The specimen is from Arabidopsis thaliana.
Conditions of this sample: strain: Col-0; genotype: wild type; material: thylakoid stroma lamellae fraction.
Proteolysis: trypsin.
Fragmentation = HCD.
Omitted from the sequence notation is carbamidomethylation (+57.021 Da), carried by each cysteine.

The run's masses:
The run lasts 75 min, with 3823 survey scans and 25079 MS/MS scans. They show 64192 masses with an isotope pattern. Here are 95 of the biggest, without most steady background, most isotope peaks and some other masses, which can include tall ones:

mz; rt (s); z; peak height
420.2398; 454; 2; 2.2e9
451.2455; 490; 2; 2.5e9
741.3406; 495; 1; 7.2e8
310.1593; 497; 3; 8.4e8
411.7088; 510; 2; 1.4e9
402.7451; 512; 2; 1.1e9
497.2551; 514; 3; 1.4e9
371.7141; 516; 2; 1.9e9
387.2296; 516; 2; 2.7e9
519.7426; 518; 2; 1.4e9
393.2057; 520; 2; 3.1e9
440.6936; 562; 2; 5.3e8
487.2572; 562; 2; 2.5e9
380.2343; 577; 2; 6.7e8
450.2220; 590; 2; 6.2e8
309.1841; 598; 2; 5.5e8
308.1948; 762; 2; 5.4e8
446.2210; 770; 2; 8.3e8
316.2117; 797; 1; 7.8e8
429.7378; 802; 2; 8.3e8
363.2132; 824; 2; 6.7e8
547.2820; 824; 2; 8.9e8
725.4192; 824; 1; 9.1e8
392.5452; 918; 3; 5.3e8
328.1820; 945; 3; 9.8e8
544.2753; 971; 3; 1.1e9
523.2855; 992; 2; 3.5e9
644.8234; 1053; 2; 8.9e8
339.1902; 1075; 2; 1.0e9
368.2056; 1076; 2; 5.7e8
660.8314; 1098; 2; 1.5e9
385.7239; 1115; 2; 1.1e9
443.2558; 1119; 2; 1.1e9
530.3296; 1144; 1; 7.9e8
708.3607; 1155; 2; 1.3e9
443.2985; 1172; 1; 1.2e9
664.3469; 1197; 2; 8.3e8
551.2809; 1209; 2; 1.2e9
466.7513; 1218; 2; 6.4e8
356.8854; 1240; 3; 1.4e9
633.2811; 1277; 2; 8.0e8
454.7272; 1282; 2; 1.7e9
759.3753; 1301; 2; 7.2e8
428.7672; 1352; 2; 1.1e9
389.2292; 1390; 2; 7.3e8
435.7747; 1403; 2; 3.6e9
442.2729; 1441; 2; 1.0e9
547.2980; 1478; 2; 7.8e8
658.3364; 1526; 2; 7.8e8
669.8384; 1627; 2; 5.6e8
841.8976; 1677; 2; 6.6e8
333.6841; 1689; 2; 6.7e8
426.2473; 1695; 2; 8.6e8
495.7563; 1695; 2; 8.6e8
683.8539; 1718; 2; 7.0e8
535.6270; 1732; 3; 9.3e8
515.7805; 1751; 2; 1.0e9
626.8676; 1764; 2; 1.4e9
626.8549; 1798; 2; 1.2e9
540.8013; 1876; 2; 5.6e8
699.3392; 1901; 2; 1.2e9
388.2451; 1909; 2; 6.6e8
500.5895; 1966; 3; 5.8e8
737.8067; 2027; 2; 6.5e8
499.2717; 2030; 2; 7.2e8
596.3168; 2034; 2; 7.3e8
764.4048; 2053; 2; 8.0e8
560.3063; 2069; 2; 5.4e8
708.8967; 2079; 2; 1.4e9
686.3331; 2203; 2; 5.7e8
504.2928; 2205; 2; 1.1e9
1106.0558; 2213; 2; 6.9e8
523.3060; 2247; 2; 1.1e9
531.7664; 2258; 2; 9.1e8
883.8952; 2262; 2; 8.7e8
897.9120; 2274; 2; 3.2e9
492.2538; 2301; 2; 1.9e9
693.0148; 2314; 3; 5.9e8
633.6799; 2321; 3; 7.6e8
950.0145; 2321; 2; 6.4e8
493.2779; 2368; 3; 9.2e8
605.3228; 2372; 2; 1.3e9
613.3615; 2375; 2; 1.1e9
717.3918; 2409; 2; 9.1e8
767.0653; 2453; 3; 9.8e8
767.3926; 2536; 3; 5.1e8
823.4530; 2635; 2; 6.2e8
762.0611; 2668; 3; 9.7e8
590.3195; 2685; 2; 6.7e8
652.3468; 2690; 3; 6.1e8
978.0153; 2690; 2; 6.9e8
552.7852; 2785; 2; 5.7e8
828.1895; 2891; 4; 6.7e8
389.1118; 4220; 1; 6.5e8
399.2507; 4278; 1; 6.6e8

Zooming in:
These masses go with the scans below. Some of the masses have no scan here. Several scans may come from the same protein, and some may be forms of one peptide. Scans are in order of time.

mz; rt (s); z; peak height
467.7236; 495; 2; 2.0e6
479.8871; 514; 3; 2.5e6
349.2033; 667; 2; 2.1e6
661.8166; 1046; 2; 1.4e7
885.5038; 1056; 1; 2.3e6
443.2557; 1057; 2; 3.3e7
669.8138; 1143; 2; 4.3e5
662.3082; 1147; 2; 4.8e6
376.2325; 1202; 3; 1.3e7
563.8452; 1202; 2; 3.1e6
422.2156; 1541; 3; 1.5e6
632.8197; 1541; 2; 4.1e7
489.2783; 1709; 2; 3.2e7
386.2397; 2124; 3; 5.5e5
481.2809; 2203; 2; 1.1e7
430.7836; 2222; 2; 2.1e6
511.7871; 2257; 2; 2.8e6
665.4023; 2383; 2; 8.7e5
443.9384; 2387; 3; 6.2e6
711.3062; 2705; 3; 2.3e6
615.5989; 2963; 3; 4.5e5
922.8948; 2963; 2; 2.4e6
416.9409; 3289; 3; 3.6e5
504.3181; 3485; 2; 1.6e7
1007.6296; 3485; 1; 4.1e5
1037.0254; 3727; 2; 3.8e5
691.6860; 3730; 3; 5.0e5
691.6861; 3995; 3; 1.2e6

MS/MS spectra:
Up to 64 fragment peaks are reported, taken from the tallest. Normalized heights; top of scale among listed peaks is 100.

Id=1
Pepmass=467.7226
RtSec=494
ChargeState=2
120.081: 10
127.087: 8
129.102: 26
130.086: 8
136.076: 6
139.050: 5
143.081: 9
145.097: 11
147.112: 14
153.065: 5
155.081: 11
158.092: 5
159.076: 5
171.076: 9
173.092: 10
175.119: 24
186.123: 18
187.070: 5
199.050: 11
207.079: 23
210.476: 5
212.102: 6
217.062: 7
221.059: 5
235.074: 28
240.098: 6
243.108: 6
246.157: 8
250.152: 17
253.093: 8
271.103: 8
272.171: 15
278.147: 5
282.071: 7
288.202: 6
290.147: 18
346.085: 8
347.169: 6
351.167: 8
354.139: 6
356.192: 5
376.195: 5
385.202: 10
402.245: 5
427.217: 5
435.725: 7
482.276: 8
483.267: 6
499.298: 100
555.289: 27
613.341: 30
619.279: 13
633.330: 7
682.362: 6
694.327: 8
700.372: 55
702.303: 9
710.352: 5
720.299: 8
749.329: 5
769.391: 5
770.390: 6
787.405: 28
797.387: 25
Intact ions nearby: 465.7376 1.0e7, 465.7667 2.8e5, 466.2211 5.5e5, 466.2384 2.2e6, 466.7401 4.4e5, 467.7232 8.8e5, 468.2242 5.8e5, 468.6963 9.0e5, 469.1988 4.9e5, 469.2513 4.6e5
Identified fragments:
y1-NH3	158.092
b2-CH4SO	171.076
y1	175.119
a2	207.079
int. NP	212.102
b2-H2O	217.062
b2	235.074
y4^2	250.152
y2	288.202
y7-H2O^2	385.202
y3	402.245
precursor-CH4SO^2	435.725
y4-NH3	482.276
y4	499.298
y5	613.341
y6-H2O	682.362
y6	700.372
y7-H2O	769.391
y7	787.405
Leading candidate: M[Oxidation]SSNPNLR, very strong, 99%
Protein: Protein ACTIVITY OF BC1 COMPLEX KINASE 1, chloroplastic (ABC1K1, Q8RWG1)

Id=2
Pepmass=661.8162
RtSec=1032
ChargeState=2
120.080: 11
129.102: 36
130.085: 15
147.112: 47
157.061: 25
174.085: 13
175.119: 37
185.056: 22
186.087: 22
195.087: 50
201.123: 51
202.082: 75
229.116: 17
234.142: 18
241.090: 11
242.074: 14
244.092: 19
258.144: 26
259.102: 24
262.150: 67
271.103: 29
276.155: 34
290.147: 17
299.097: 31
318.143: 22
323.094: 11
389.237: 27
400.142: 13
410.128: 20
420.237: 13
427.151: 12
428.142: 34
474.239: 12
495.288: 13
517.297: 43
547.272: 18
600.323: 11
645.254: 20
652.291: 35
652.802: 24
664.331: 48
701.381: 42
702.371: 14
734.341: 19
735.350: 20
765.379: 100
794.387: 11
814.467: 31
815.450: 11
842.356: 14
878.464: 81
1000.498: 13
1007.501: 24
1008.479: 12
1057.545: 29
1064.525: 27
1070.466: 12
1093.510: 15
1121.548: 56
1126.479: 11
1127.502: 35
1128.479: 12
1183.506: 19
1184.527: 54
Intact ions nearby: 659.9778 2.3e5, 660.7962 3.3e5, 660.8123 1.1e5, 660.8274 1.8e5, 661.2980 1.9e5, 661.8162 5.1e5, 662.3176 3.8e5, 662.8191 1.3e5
Identified fragments:
y1-H2O	129.102
y1-NH3	130.085
y1	147.112
a2	174.085
b2-NH3	185.056
b2	202.082
b3-H2O	241.090
b3-NH3	242.074
int. GGE	244.092
y2-H2O	258.144
b3	259.102
y2	276.155
b4-NH3	299.097
y3	389.237
b5-H2O	427.151
b5-NH3	428.142
y5	517.297
y6	664.331
y7-CH4SO	701.381
y7	765.379
y8-CH4SO	814.467
y8	878.464
y9	1007.501
y11-CH4SO	1057.545
y10	1064.525
y11	1121.548
Leading candidate: SNGGELTM[Oxidation]GAIEK, very strong, 99%
Protein: Allene oxide synthase, chloroplastic (CYP74A, Q96242)

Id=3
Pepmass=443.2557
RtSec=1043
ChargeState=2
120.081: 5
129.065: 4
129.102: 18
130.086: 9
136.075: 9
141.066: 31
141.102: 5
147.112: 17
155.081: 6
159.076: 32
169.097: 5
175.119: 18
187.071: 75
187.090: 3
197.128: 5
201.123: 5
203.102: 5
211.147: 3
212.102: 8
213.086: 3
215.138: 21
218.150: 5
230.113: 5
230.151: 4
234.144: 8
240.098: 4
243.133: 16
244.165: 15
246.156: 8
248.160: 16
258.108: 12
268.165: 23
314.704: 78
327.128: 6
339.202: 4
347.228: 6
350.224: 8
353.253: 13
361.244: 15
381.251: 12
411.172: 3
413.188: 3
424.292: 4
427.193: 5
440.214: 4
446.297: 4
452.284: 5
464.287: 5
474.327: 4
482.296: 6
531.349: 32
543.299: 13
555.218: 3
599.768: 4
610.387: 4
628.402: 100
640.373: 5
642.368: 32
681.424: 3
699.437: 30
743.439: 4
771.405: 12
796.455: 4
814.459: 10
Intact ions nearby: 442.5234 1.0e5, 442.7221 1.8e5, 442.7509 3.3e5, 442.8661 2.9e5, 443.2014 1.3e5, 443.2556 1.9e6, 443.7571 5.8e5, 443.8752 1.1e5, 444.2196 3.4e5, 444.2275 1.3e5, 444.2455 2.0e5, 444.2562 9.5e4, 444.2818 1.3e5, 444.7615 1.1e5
Identified fragments:
y1-H2O	129.102
y1-NH3	130.086
int. AP-CO	141.102
y1	147.112
int. PG	155.081
a2	159.076
int. AP	169.097
b2	187.071
int. IT-H2O	197.128
int. IT	215.138
a3	230.113
y2-H2O	230.151
b3-H2O	240.098
y2	248.160
b3	258.108
int. PGL	268.165
y6^2	314.704
int. APGL	339.202
y7^2	350.224
y3	361.244
int. PGLI	381.251
y4	474.327
int. PGLIT	482.296
y5	531.349
y6-H2O	610.387
y6	628.402
y7-H2O	681.424
y7	699.437
y8-H2O	796.455
y8	814.459
Leading candidate: ADAPGLITK, very strong, 99%
Protein: Allene oxide synthase, chloroplastic (CYP74A, Q96242)

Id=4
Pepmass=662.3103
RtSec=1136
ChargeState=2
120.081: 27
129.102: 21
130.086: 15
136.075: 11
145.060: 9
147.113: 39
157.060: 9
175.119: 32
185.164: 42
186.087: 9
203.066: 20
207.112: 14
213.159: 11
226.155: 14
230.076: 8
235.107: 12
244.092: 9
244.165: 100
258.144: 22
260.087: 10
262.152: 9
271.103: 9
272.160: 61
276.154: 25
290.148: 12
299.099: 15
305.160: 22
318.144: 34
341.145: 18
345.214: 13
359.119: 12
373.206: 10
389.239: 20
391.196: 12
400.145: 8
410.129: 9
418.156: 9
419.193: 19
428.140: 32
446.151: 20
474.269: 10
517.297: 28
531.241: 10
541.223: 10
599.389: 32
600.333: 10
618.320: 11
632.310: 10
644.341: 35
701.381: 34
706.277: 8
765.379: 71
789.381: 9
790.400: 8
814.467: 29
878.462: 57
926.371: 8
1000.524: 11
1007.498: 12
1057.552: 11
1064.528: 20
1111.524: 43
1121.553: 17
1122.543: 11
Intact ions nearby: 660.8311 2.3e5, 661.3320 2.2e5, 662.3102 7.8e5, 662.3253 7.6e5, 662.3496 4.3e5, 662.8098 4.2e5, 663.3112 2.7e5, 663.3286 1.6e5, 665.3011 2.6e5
Compared with scan 2, this peptide measures about 0.99 Da heavier. Recurring here: scan 2's y2, y3, y5, y7, y8, y9, y10 and y11. Shifted by that mass: that scan's b2 to 203.066, b3 to 260.087.
Identified fragments:
y1-H2O	129.102
y1-NH3	130.086
y1	147.113
b2	203.066
int. N[Deamidated]GG	230.076
int. GGE	244.092
y2-H2O	258.144
b3	260.087
y2	276.154
b4-H2O	299.099
int. N[Deamidated]GGE	359.119
y3	389.239
a5	418.156
int. LTM[Oxidation]G	419.193
b5-H2O	428.140
b5	446.151
y5	517.297
b6-H2O	541.223
y6-CH4SO	600.333
y7-CH4SO	701.381
y7	765.379
y8-CH4SO	814.467
y8	878.462
y10-CH4SO	1000.524
y9	1007.498
y11-CH4SO	1057.552
y10	1064.528
y11	1121.553
Leading candidate: SN[Deamidated]GGELTM[Oxidation]GAIEK, very strong, 98%
Protein: Allene oxide synthase, chloroplastic (CYP74A, Q96242)

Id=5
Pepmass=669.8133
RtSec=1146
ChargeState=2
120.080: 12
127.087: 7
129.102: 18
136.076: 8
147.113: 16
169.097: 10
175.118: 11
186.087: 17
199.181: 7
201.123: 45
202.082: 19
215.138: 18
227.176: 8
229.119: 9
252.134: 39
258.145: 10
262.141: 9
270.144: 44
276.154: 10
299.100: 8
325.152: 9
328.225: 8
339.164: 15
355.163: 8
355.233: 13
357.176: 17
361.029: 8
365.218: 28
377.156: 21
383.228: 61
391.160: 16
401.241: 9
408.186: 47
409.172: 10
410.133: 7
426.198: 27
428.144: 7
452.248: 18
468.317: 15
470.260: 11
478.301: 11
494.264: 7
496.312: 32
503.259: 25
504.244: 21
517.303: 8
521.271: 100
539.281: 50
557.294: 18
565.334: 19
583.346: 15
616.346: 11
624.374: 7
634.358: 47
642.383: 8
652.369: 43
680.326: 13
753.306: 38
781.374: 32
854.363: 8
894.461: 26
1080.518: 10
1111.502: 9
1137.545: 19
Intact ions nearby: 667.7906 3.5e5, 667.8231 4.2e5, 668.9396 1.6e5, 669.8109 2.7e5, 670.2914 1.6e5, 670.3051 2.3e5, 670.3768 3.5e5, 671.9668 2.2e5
Against scan 2, the neutral mass is about 15.99 Da heavier. Recurring here: scan 2's b2, y1 and y2. Moved by the same mass: scan 2's y6 to 680.326, y7 to 781.374, y8 to 894.461, y10 to 1080.518, y11 to 1137.545.
Identified fragments:
y1-H2O	129.102
y1	147.113
b2	202.082
y2-H2O	258.145
y2	276.154
b4-NH3	299.100
b5-NH3	428.144
y6	680.326
y7	781.374
y8	894.461
y10	1080.518
y11	1137.545
Leading candidate: SNGGELTM[Dioxidation]GAIEK, strong, 90%
Protein: Allene oxide synthase, chloroplastic (CYP74A, Q96242)

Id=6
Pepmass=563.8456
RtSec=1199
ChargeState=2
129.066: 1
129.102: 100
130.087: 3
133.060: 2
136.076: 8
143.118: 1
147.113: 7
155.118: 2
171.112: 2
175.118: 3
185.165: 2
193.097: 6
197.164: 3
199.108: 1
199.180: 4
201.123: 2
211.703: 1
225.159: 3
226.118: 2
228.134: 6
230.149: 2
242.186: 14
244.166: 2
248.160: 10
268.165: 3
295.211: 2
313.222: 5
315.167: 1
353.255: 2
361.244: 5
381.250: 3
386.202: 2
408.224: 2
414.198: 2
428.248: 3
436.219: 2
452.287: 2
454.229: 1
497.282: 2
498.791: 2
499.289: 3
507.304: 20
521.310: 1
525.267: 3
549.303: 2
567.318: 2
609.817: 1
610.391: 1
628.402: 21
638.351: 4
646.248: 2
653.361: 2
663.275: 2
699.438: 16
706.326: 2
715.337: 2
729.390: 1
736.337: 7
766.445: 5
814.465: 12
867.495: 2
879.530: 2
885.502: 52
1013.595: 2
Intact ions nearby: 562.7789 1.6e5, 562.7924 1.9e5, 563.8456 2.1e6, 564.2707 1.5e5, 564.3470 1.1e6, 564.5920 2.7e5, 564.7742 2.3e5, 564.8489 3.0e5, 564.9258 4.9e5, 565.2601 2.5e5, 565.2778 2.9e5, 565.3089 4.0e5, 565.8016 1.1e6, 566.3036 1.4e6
Relative to scan 3, this peptide measures about 241.18 Da heavier. The peaks in common include scan 3's y1, y2, y3, y6, y7 and y8. Shifted by that mass: scan 3's b2 to 428.248 (b4 here), b3 to 499.289 (b5 here).
Identified fragments:
y1-H2O	129.102
y1-NH3	130.087
int. GL-CO	143.118
y1	147.113
int. GL	171.112
b2-NH3	225.159
int. APG	226.118
y2-H2O	230.149
b2	242.186
y2	248.160
int. PGL	268.165
b3-H2O	295.211
b3	313.222
int. KAD	315.167
y3	361.244
int. PGLI	381.250
int. KADA	386.202
b4	428.248
y10-NH3^2	498.791
b5	499.289
y10^2	507.304
y6-H2O	610.391
y6	628.402
b7	653.361
y7	699.438
b8	766.445
y8	814.465
y9-H2O	867.495
b9	879.530
y9	885.502
y10	1013.595
Leading candidate: LKADAPGLITK, very strong, 99%
Protein: Allene oxide synthase, chloroplastic (CYP74A, Q96242)

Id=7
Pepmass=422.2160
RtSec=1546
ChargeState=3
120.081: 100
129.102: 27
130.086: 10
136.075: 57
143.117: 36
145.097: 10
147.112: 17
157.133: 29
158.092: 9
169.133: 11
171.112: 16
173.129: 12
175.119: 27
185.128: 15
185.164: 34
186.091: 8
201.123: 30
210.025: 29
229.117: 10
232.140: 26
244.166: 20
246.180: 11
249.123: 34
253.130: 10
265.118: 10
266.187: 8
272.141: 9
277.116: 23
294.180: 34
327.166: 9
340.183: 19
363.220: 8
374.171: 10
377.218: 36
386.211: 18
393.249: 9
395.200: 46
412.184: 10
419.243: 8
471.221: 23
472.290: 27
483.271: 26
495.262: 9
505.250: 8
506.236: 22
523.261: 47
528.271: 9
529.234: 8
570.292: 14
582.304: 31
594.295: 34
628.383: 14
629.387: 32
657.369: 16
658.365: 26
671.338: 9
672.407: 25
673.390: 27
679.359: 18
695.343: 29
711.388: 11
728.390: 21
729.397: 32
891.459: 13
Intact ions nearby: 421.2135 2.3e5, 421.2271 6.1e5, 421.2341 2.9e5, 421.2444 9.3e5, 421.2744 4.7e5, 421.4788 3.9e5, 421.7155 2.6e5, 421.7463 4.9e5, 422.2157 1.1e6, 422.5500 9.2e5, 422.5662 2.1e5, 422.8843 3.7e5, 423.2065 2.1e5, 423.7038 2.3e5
Identified fragments:
Imm-F	120.081
Imm-Y	136.075
y1-NH3	158.092
y1	175.119
y2	232.140
a2	249.123
b2	277.116
int. PPV	294.180
b3	374.171
y3	395.200
b4	471.221
y4-H2O	505.250
y4-NH3	506.236
y4	523.261
b5	570.292
y5	594.295
b6	671.338
y6	695.343
y8	891.459
Leading candidate: FEPPVTAQYGR, very strong, 99%
Protein: Allene oxide synthase, chloroplastic (CYP74A, Q96242)

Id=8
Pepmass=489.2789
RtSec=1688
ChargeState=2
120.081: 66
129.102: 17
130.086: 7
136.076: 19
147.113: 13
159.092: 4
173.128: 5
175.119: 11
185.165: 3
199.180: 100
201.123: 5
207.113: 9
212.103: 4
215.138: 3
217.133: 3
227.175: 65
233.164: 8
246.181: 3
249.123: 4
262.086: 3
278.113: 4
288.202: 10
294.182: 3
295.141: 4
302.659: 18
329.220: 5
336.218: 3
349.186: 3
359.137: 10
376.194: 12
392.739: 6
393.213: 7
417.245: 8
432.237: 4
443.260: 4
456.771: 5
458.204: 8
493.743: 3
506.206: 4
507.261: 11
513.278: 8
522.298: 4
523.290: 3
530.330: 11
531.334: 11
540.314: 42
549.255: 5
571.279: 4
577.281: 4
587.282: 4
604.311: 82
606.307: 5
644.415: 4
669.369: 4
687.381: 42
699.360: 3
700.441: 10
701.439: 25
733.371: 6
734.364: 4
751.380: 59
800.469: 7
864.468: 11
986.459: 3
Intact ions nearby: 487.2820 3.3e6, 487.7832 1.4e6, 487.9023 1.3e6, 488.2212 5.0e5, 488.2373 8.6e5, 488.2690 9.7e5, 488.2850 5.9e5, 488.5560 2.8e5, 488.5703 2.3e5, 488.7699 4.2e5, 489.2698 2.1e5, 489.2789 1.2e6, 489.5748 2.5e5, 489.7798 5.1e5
Identified fragments:
Imm-F	120.081
y1-H2O	129.102
y1-NH3	130.086
y1	147.113
a2	199.180
int. PN	212.103
b2	227.175
y2	246.181
int. NM[Oxidation]	262.086
y5^2	302.659
y3-CH4SO	329.220
int. PNM[Oxidation]	359.137
y6^2	376.194
y3	393.213
y4-CH4SO	443.260
int. PNM[Oxidation]V	458.204
int. FPNM[Oxidation]	506.206
y4	507.261
y5-CH4SO	540.314
y5-NH3	587.282
y5	604.311
y6-CH4SO	687.381
y6	751.380
y7-CH4SO	800.469
y7	864.468
Leading candidate: ILFPNM[Oxidation]VK, very strong, 99%
Protein: Allene oxide synthase, chloroplastic (CYP74A, Q96242)

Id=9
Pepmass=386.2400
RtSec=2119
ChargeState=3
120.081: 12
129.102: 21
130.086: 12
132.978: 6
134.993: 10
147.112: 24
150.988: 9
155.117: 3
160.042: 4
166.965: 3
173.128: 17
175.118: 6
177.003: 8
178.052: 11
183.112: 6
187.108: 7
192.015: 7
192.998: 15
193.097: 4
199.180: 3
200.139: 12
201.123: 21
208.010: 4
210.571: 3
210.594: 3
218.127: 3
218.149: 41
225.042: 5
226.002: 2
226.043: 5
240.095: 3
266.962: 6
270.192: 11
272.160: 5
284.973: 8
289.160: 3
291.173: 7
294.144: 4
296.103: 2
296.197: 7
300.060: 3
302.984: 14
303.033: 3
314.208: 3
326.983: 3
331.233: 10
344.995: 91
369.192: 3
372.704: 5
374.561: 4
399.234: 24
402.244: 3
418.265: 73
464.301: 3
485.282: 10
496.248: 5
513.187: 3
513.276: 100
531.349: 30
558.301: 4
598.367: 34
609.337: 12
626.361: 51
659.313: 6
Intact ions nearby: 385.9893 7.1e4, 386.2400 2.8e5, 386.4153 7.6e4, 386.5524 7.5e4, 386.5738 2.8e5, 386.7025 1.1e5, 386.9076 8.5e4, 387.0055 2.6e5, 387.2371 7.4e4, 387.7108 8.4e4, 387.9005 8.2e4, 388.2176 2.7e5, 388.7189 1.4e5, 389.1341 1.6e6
Identified fragments:
y1-H2O	129.102
y1-NH3	130.086
y1	147.112
y2-H2O	200.139
y2-NH3	201.123
y2	218.149
b2	270.192
int. SLA	272.160
y3-NH3	314.208
y3	331.233
b3	399.234
y4	418.265
a4	485.282
b4-NH3	496.248
b4	513.276
y5	531.349
a5	598.367
b5-NH3	609.337
b5	626.361
Leading candidate: RLENLLSLAK, very strong, 99%
Protein: Protein ACTIVITY OF BC1 COMPLEX KINASE 1, chloroplastic (ABC1K1, Q8RWG1)

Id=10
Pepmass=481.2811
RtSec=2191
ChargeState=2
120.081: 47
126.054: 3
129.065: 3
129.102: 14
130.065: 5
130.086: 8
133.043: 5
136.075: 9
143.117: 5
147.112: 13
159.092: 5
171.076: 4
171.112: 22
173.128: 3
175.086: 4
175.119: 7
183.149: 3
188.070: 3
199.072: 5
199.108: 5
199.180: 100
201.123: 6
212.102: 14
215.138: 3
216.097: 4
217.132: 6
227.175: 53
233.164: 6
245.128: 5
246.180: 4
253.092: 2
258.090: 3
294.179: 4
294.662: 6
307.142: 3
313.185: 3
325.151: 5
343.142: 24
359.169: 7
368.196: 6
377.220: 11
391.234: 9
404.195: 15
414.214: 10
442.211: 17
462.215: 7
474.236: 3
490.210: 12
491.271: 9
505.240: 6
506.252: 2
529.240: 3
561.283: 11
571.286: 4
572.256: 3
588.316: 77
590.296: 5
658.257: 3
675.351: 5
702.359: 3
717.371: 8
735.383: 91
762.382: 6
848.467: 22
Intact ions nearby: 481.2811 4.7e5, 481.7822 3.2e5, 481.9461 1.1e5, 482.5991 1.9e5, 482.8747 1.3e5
Relative to scan 8, the neutral mass is about 16.00 Da lighter. The peaks in common include scan 8's b2, y1 and y2. Moved by the same mass, divided by the ion's charge: that scan's y3 to 377.220, y5 to 588.316, y5^2 to 294.662, y6 to 735.383, y6^2 to 368.196.
Identified fragments:
Imm-F	120.081
y1-H2O	129.102
y1-NH3	130.086
y1	147.112
a2	199.180
int. PN	212.102
int. FP-CO	217.132
b2	227.175
int. FP	245.128
y2	246.180
y5^2	294.662
int. PNM	343.142
int. FPN	359.169
y6^2	368.196
y3	377.220
int. PNMV	442.211
y4-NH3	474.236
int. FPNM	490.210
y5-NH3	571.286
y5	588.316
y6	735.383
y7	848.467
Leading candidate: ILFPNMVK, very strong, 99%
Protein: Allene oxide synthase, chloroplastic (CYP74A, Q96242)

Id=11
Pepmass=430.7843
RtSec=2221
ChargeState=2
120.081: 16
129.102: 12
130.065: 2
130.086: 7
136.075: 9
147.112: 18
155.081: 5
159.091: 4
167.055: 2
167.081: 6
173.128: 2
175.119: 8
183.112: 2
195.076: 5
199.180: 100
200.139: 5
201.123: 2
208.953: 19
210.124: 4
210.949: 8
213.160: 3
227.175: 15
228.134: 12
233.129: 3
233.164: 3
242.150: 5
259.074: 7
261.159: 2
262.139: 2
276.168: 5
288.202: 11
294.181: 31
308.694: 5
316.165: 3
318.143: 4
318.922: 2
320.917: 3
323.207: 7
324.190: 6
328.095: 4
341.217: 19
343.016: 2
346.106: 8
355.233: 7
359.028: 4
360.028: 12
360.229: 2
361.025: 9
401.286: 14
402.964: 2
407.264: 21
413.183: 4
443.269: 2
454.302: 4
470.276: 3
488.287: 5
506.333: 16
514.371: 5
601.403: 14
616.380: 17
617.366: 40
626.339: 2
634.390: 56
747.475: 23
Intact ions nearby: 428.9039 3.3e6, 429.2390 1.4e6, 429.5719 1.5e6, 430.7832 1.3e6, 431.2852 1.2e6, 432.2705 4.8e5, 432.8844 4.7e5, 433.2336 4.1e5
Identified fragments:
Imm-F	120.081
y1-H2O	129.102
y1-NH3	130.086
y1	147.112
a2	199.180
int. QV-CO	200.139
int. VL	213.160
b2	227.175
int. QV	228.134
int. LF-CO	233.164
int. IQ	242.150
int. LF	261.159
y2-H2O	276.168
y2	294.181
int. IQV	341.217
b3	355.233
int. VLF	360.229
y3	407.264
b4	454.302
int. QVLF	488.287
y4	506.333
y5-NH3	617.366
y5	634.390
y6	747.475
Leading candidate: LIQVLFK, very strong, 99%
Protein: Protein ACTIVITY OF BC1 COMPLEX KINASE 1, chloroplastic (ABC1K1, Q8RWG1)

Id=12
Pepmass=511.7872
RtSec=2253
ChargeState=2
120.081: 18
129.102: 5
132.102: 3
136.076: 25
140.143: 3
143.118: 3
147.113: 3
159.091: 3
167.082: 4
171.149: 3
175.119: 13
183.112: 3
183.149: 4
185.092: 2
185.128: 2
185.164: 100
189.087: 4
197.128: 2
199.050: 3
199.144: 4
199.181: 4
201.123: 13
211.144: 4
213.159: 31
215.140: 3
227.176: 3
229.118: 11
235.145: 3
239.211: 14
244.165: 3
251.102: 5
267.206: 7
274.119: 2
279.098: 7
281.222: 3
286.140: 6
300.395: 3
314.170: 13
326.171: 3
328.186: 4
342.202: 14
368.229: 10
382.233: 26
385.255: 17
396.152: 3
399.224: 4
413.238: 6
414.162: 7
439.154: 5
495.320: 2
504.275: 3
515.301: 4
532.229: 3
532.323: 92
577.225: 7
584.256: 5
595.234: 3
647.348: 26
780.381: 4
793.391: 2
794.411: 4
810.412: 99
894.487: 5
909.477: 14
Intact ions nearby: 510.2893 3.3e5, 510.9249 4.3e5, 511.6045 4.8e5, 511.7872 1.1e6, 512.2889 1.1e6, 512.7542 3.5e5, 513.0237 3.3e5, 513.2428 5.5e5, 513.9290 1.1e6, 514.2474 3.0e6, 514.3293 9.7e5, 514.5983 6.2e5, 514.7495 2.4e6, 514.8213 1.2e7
Identified fragments:
Imm-F	120.081
Imm-Y	136.076
y1	175.119
int. PI-CO	183.149
a2	185.164
int. PI	211.144
b2	213.159
int. YD-CO	251.102
int. YD	279.098
y3-NH3	368.229
y3	385.255
y4-NH3	515.301
y4	532.323
y5	647.348
y6-NH3	793.391
y6	810.412
y7	909.477
Leading candidate: LVYDFPIR, very strong, 99%
Protein: Protein ACTIVITY OF BC1 COMPLEX KINASE 1, chloroplastic (ABC1K1, Q8RWG1)

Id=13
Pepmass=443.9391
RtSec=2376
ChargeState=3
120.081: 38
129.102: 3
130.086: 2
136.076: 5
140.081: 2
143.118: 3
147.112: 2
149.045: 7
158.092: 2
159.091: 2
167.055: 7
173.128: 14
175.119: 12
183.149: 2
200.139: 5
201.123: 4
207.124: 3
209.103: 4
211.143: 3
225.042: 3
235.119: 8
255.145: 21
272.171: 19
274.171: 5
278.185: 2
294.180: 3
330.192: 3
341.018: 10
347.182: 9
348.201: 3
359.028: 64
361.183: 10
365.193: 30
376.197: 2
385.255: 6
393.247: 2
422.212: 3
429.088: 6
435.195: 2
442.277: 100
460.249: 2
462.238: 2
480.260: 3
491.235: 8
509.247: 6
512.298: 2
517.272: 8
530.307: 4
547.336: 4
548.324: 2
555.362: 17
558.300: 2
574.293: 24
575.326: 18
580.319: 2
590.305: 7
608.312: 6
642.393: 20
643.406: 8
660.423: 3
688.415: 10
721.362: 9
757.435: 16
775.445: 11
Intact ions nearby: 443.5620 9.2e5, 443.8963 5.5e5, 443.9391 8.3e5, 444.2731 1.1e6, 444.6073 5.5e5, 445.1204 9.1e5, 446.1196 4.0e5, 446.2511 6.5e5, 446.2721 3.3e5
Identified fragments:
y1-NH3	158.092
int. LS-CO	173.128
y1	175.119
int. PL-CO	183.149
a2	200.139
int. LS	201.123
int. HP-CO	207.124
int. PL	211.143
int. HP	235.119
y2-NH3	255.145
y2	272.171
y5^2	278.185
b3-H2O	347.182
int. LHP	348.201
b3	365.193
y3	385.255
y4	442.277
a5	547.336
y5	555.362
b5-NH3	558.300
b5	575.326
y6	642.393
a6	660.423
b6	688.415
b7-H2O	757.435
b7	775.445
Leading candidate: NLHPLLSIGLPR, very strong, 99%
Protein: Allene oxide synthase, chloroplastic (CYP74A, Q96242)

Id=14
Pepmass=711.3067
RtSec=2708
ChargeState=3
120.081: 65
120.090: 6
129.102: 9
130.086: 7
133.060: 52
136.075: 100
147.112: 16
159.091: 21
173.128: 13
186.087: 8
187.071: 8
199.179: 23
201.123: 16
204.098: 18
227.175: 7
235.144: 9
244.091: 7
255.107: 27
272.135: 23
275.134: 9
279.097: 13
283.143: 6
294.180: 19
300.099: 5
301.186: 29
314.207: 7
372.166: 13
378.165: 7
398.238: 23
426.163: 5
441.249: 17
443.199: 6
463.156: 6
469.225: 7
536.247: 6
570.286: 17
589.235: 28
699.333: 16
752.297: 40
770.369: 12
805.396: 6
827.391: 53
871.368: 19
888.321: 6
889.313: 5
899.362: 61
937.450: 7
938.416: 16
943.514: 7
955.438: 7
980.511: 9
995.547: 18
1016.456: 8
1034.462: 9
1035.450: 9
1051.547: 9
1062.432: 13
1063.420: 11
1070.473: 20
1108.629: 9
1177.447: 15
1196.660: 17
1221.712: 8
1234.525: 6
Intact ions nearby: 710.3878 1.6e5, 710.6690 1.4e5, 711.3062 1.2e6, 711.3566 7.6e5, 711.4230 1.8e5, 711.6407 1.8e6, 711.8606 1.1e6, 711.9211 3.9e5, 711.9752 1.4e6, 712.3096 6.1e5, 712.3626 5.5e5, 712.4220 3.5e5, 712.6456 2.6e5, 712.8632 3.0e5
Identified fragments:
Imm-F	120.081
y1-H2O	129.102
y1-NH3	130.086
Imm-Y	136.075
y1	147.112
Imm-W	159.091
int. QG	186.087
int. DQ	244.091
b2-NH3	255.107
b2	272.135
int. DY	279.097
y2	294.180
int. DYF	426.163
y3	441.249
y8-H2O^2	469.225
y4	570.286
b4	589.235
y5	699.333
b5	752.297
y6	770.369
y7	827.391
a6	871.368
b6	899.362
y8-H2O	937.450
y8-NH3	938.416
y8	955.438
b7	1062.432
y9	1070.473
b8	1177.447
Leading candidate: DRW[Oxidation]DYFYDQGAEEFFK, moderate, 75%
Protein: Allene oxide synthase, chloroplastic (CYP74A, Q96242), if the peptide is right

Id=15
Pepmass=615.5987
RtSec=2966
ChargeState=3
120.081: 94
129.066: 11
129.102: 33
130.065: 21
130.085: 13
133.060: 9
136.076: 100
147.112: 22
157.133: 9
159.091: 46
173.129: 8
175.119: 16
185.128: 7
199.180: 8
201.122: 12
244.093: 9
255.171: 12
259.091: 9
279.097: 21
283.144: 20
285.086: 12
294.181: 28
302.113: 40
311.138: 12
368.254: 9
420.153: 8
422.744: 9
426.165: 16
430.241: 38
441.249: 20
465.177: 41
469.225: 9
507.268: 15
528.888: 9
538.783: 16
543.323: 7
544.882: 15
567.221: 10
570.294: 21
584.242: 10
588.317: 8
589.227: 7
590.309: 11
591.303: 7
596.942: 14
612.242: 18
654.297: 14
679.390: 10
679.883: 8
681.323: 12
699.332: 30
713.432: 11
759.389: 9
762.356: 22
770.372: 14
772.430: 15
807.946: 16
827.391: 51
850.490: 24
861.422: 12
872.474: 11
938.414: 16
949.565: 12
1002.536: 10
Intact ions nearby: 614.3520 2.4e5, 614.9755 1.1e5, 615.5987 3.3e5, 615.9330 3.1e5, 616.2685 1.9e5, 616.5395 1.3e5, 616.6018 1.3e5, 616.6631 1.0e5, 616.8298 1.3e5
Identified fragments:
Imm-F	120.081
int. GA	129.066
y1-H2O	129.102
y1-NH3	130.085
Imm-Y	136.076
y1	147.112
Imm-W	159.091
int. DQ	244.093
int. EE	259.091
int. DY	279.097
int. YF-CO	283.144
y2	294.181
b2	302.113
int. YF	311.138
int. DYF	426.165
y3	441.249
b3	465.177
y8-H2O^2	469.225
y4	570.294
int. DYFY	589.227
b4	612.242
y5-H2O	681.323
y5	699.332
y6	770.372
y7	827.391
Leading candidate: WDYFYDQGAEEFFK, very strong, 99%
Protein: Allene oxide synthase, chloroplastic (CYP74A, Q96242)

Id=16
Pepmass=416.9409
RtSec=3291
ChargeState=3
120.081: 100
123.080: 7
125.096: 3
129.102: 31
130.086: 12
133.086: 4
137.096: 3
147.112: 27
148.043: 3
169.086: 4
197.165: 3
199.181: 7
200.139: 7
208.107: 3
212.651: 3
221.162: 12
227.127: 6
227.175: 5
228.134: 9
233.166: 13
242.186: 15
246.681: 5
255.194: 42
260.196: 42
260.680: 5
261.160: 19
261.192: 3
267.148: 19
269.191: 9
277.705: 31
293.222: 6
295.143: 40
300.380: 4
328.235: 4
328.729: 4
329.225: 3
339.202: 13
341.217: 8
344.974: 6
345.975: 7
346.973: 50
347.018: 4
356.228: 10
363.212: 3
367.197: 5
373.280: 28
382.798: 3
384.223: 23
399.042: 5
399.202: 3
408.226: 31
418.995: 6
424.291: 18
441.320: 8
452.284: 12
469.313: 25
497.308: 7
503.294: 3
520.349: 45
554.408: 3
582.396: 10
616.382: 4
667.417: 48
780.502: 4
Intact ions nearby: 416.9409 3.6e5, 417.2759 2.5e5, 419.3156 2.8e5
Identified fragments:
Imm-F	120.081
y1-H2O	129.102
y1-NH3	130.086
y1	147.112
int. LL-CO	199.181
int. NL-CO	200.139
int. LL	227.175
int. NL	228.134
int. LF-CO	233.166
b2	242.186
y2	260.196
y4^2	260.680
int. LF	261.160
int. FF-CO	267.148
int. FF	295.143
a3	328.235
b3-NH3	339.202
int. NLL	341.217
b3	356.228
y3	373.280
int. LFF	408.226
a4	441.320
b4-NH3	452.284
b4	469.313
y4	520.349
b5	582.396
y5	667.417
y6	780.502
Leading candidate: LKNLLFFLLK, very strong, 99%
Protein: Allene oxide synthase, chloroplastic (CYP74A, Q96242)

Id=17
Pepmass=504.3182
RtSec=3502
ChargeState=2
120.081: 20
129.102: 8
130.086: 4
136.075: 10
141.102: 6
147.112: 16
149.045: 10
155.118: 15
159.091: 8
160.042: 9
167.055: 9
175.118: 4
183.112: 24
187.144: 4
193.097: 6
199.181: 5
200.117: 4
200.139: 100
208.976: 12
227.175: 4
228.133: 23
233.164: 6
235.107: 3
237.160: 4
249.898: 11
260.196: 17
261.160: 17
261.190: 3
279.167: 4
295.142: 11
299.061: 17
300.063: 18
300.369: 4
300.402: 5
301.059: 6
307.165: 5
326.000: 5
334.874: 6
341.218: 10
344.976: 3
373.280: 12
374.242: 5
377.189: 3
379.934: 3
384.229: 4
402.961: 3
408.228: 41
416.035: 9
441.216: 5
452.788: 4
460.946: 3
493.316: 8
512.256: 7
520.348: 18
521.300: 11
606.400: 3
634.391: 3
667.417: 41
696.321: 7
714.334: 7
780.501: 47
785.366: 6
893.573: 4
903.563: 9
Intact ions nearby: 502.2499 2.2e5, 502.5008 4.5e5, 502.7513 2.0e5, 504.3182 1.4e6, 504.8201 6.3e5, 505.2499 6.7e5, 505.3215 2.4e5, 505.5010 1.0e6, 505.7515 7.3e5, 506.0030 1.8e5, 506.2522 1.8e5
Relative to scan 16, the neutral mass is about 241.18 Da lighter. The peaks in common include that scan's y1, y2, y3, y4, y5 and y6. Shifted by that mass: scan 16's b4 to 228.133 (b2 here), b5 to 341.218 (b3 here).
Identified fragments:
Imm-F	120.081
y1-H2O	129.102
y1-NH3	130.086
y1	147.112
int. LL-CO	199.181
a2	200.139
int. LL	227.175
b2	228.133
int. LF-CO	233.164
y2	260.196
int. LF	261.160
int. FF	295.142
b3	341.218
y3	373.280
int. LLF	374.242
int. LFF	408.228
y4	520.348
y5	667.417
y6	780.501
Leading candidate: NLLFFLLK, very strong, 99%
Protein: Allene oxide synthase, chloroplastic (CYP74A, Q96242)

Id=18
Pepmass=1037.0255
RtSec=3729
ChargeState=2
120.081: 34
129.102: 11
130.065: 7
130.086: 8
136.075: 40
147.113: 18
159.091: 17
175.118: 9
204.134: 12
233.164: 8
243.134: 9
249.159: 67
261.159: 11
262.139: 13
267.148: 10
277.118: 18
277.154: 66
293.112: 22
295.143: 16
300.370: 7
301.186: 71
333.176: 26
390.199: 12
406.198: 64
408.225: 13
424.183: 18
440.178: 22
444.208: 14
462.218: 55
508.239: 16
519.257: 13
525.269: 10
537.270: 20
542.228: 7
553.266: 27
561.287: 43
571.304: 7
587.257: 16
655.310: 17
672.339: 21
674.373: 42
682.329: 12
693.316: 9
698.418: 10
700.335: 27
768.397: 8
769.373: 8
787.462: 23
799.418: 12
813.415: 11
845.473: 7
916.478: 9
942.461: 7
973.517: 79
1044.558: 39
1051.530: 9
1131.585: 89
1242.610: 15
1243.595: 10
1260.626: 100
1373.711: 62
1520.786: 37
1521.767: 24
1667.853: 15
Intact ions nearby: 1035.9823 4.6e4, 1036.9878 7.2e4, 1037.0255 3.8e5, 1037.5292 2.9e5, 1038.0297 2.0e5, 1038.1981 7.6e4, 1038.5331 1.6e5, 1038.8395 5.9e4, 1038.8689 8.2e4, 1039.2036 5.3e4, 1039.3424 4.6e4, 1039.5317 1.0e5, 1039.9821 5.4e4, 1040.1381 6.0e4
Identified fragments:
Imm-F	120.081
y1-H2O	129.102
y1-NH3	130.086
Imm-Y	136.075
y1	147.113
int. FL-CO	233.164
int. LE	243.134
a2	249.159
int. FL	261.159
y2	262.139
int. FF-CO	267.148
int. EF	277.118
b2	277.154
int. YE	293.112
int. FF	295.143
y3	333.176
int. FLE	390.199
b3	406.198
int. FFL	408.225
int. EFF	424.183
int. YEF	440.178
y4-H2O	444.208
y4	462.218
a4	525.269
int. EFFL	537.270
b4	553.266
y5	561.287
a5	672.339
y6	674.373
b5-H2O	682.329
b5	700.335
y7	787.462
b6	813.415
b7	942.461
y9	973.517
y10	1044.558
y11	1131.585
y12-H2O	1242.610
y12-NH3	1243.595
y12	1260.626
y13	1373.711
y14	1520.786
y15	1667.853
Leading candidate: LYEFFLESAGEILVEADK, very strong, 99%
Protein: Allene oxide synthase, chloroplastic (CYP74A, Q96242)

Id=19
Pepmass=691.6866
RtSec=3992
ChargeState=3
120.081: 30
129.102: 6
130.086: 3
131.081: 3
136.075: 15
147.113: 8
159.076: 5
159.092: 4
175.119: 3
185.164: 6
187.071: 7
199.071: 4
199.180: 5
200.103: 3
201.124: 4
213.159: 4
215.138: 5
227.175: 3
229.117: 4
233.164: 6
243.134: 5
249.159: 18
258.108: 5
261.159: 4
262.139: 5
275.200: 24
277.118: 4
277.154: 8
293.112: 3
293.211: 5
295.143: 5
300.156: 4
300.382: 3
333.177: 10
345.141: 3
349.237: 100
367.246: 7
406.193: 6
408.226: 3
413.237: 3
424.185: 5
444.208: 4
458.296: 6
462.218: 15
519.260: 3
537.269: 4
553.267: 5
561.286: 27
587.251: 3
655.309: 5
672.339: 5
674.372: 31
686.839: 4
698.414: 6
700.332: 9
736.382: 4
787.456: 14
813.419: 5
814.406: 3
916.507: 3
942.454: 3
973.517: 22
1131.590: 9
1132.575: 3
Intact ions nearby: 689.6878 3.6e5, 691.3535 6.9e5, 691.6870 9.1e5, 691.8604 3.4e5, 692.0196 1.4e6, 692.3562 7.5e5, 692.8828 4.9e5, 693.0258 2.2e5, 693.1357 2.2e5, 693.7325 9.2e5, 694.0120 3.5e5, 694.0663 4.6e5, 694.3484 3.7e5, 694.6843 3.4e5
The same neutral mass as scan 18, in a different charge state, but 4 min later. The peaks in common include that scan's y2, y3, y4, y5, y6, y7, y9 and y11.
Identified fragments:
Imm-F	120.081
y1-H2O	129.102
y1-NH3	130.086
int. SA-CO	131.081
Imm-Y	136.075
y1	147.113
int. SA	159.076
int. LV-CO	185.164
int. GE	187.071
int. IL-CO	199.180
int. VE-CO	201.124
int. LV	213.159
int. LE-CO	215.138
int. IL	227.175
int. VE	229.117
int. FL-CO	233.164
int. LE	243.134
a2	249.159
int. AGE	258.108
int. FL	261.159
y2	262.139
int. EF	277.118
b2	277.154
int. YE	293.112
int. FF	295.143
int. GEI	300.156
y3	333.177
int. ESAG	345.141
b3	406.193
int. FFL	408.226
int. GEIL	413.237
int. EFF	424.185
y4-H2O	444.208
y4	462.218
int. EFFL	537.269
b4	553.267
y5	561.286
int. YEFF	587.251
a5	672.339
y6	674.372
b5	700.332
y7	787.456
b6	813.419
y8	916.507
b7	942.454
y9	973.517
y11	1131.590
Leading candidate: LYEFFLESAGEILVEADK, very strong, 99%
Protein: Allene oxide synthase, chloroplastic (CYP74A, Q96242)

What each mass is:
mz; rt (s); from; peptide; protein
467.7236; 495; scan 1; M[Oxidation]SSNPNLR; ABC1K1
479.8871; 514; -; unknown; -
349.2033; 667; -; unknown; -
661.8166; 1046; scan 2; SNGGELTM[Oxidation]GAIEK; CYP74A
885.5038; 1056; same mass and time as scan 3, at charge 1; ADAPGLITK; CYP74A
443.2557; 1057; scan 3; ADAPGLITK; CYP74A
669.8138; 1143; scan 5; SNGGELTM[Dioxidation]GAIEK; CYP74A
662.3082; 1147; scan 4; SN[Deamidated]GGELTM[Oxidation]GAIEK; CYP74A
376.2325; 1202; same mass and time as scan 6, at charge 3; LKADAPGLITK; CYP74A
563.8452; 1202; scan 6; LKADAPGLITK; CYP74A
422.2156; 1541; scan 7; FEPPVTAQYGR; CYP74A
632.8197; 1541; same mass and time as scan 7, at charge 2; FEPPVTAQYGR; CYP74A
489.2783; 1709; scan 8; ILFPNM[Oxidation]VK; CYP74A
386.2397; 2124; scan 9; RLENLLSLAK; ABC1K1
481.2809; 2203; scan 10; ILFPNMVK; CYP74A
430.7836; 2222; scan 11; LIQVLFK; ABC1K1
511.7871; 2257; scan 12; LVYDFPIR; ABC1K1
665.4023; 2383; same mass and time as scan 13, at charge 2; NLHPLLSIGLPR; CYP74A
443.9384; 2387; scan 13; NLHPLLSIGLPR; CYP74A
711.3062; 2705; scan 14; DRW[Oxidation]DYFYDQGAEEFFK (uncertain); CYP74A, if the peptide is right
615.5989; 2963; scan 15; WDYFYDQGAEEFFK; CYP74A
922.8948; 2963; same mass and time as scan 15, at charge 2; WDYFYDQGAEEFFK; CYP74A
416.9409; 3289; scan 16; LKNLLFFLLK; CYP74A
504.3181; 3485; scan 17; NLLFFLLK; CYP74A
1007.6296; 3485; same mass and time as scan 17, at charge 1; NLLFFLLK; CYP74A
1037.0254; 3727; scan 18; LYEFFLESAGEILVEADK; CYP74A
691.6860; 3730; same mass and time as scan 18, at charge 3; LYEFFLESAGEILVEADK; CYP74A
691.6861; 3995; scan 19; LYEFFLESAGEILVEADK; CYP74A

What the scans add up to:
- Scans 1, 9, 11 and 12: 4 peptides of Protein ACTIVITY OF BC1 COMPLEX KINASE 1, chloroplastic (ABC1K1, Q8RWG1). These scans cover residues 498-505, 557-563, 571-580 and 586-593 of its 682 residues.
- Scans 2, 3, 4, 5, 6, 7, 8, 10, 13, 15, 16, 17, 18 and 19: 10 peptides of Allene oxide synthase, chloroplastic (CYP74A, Q96242). These scans cover residues 73-86, 167-176, 235-245, 250-261, 285-302, 328-335, 358-370 and 384-394 of its 518 residues. Scan 14 may belong here too.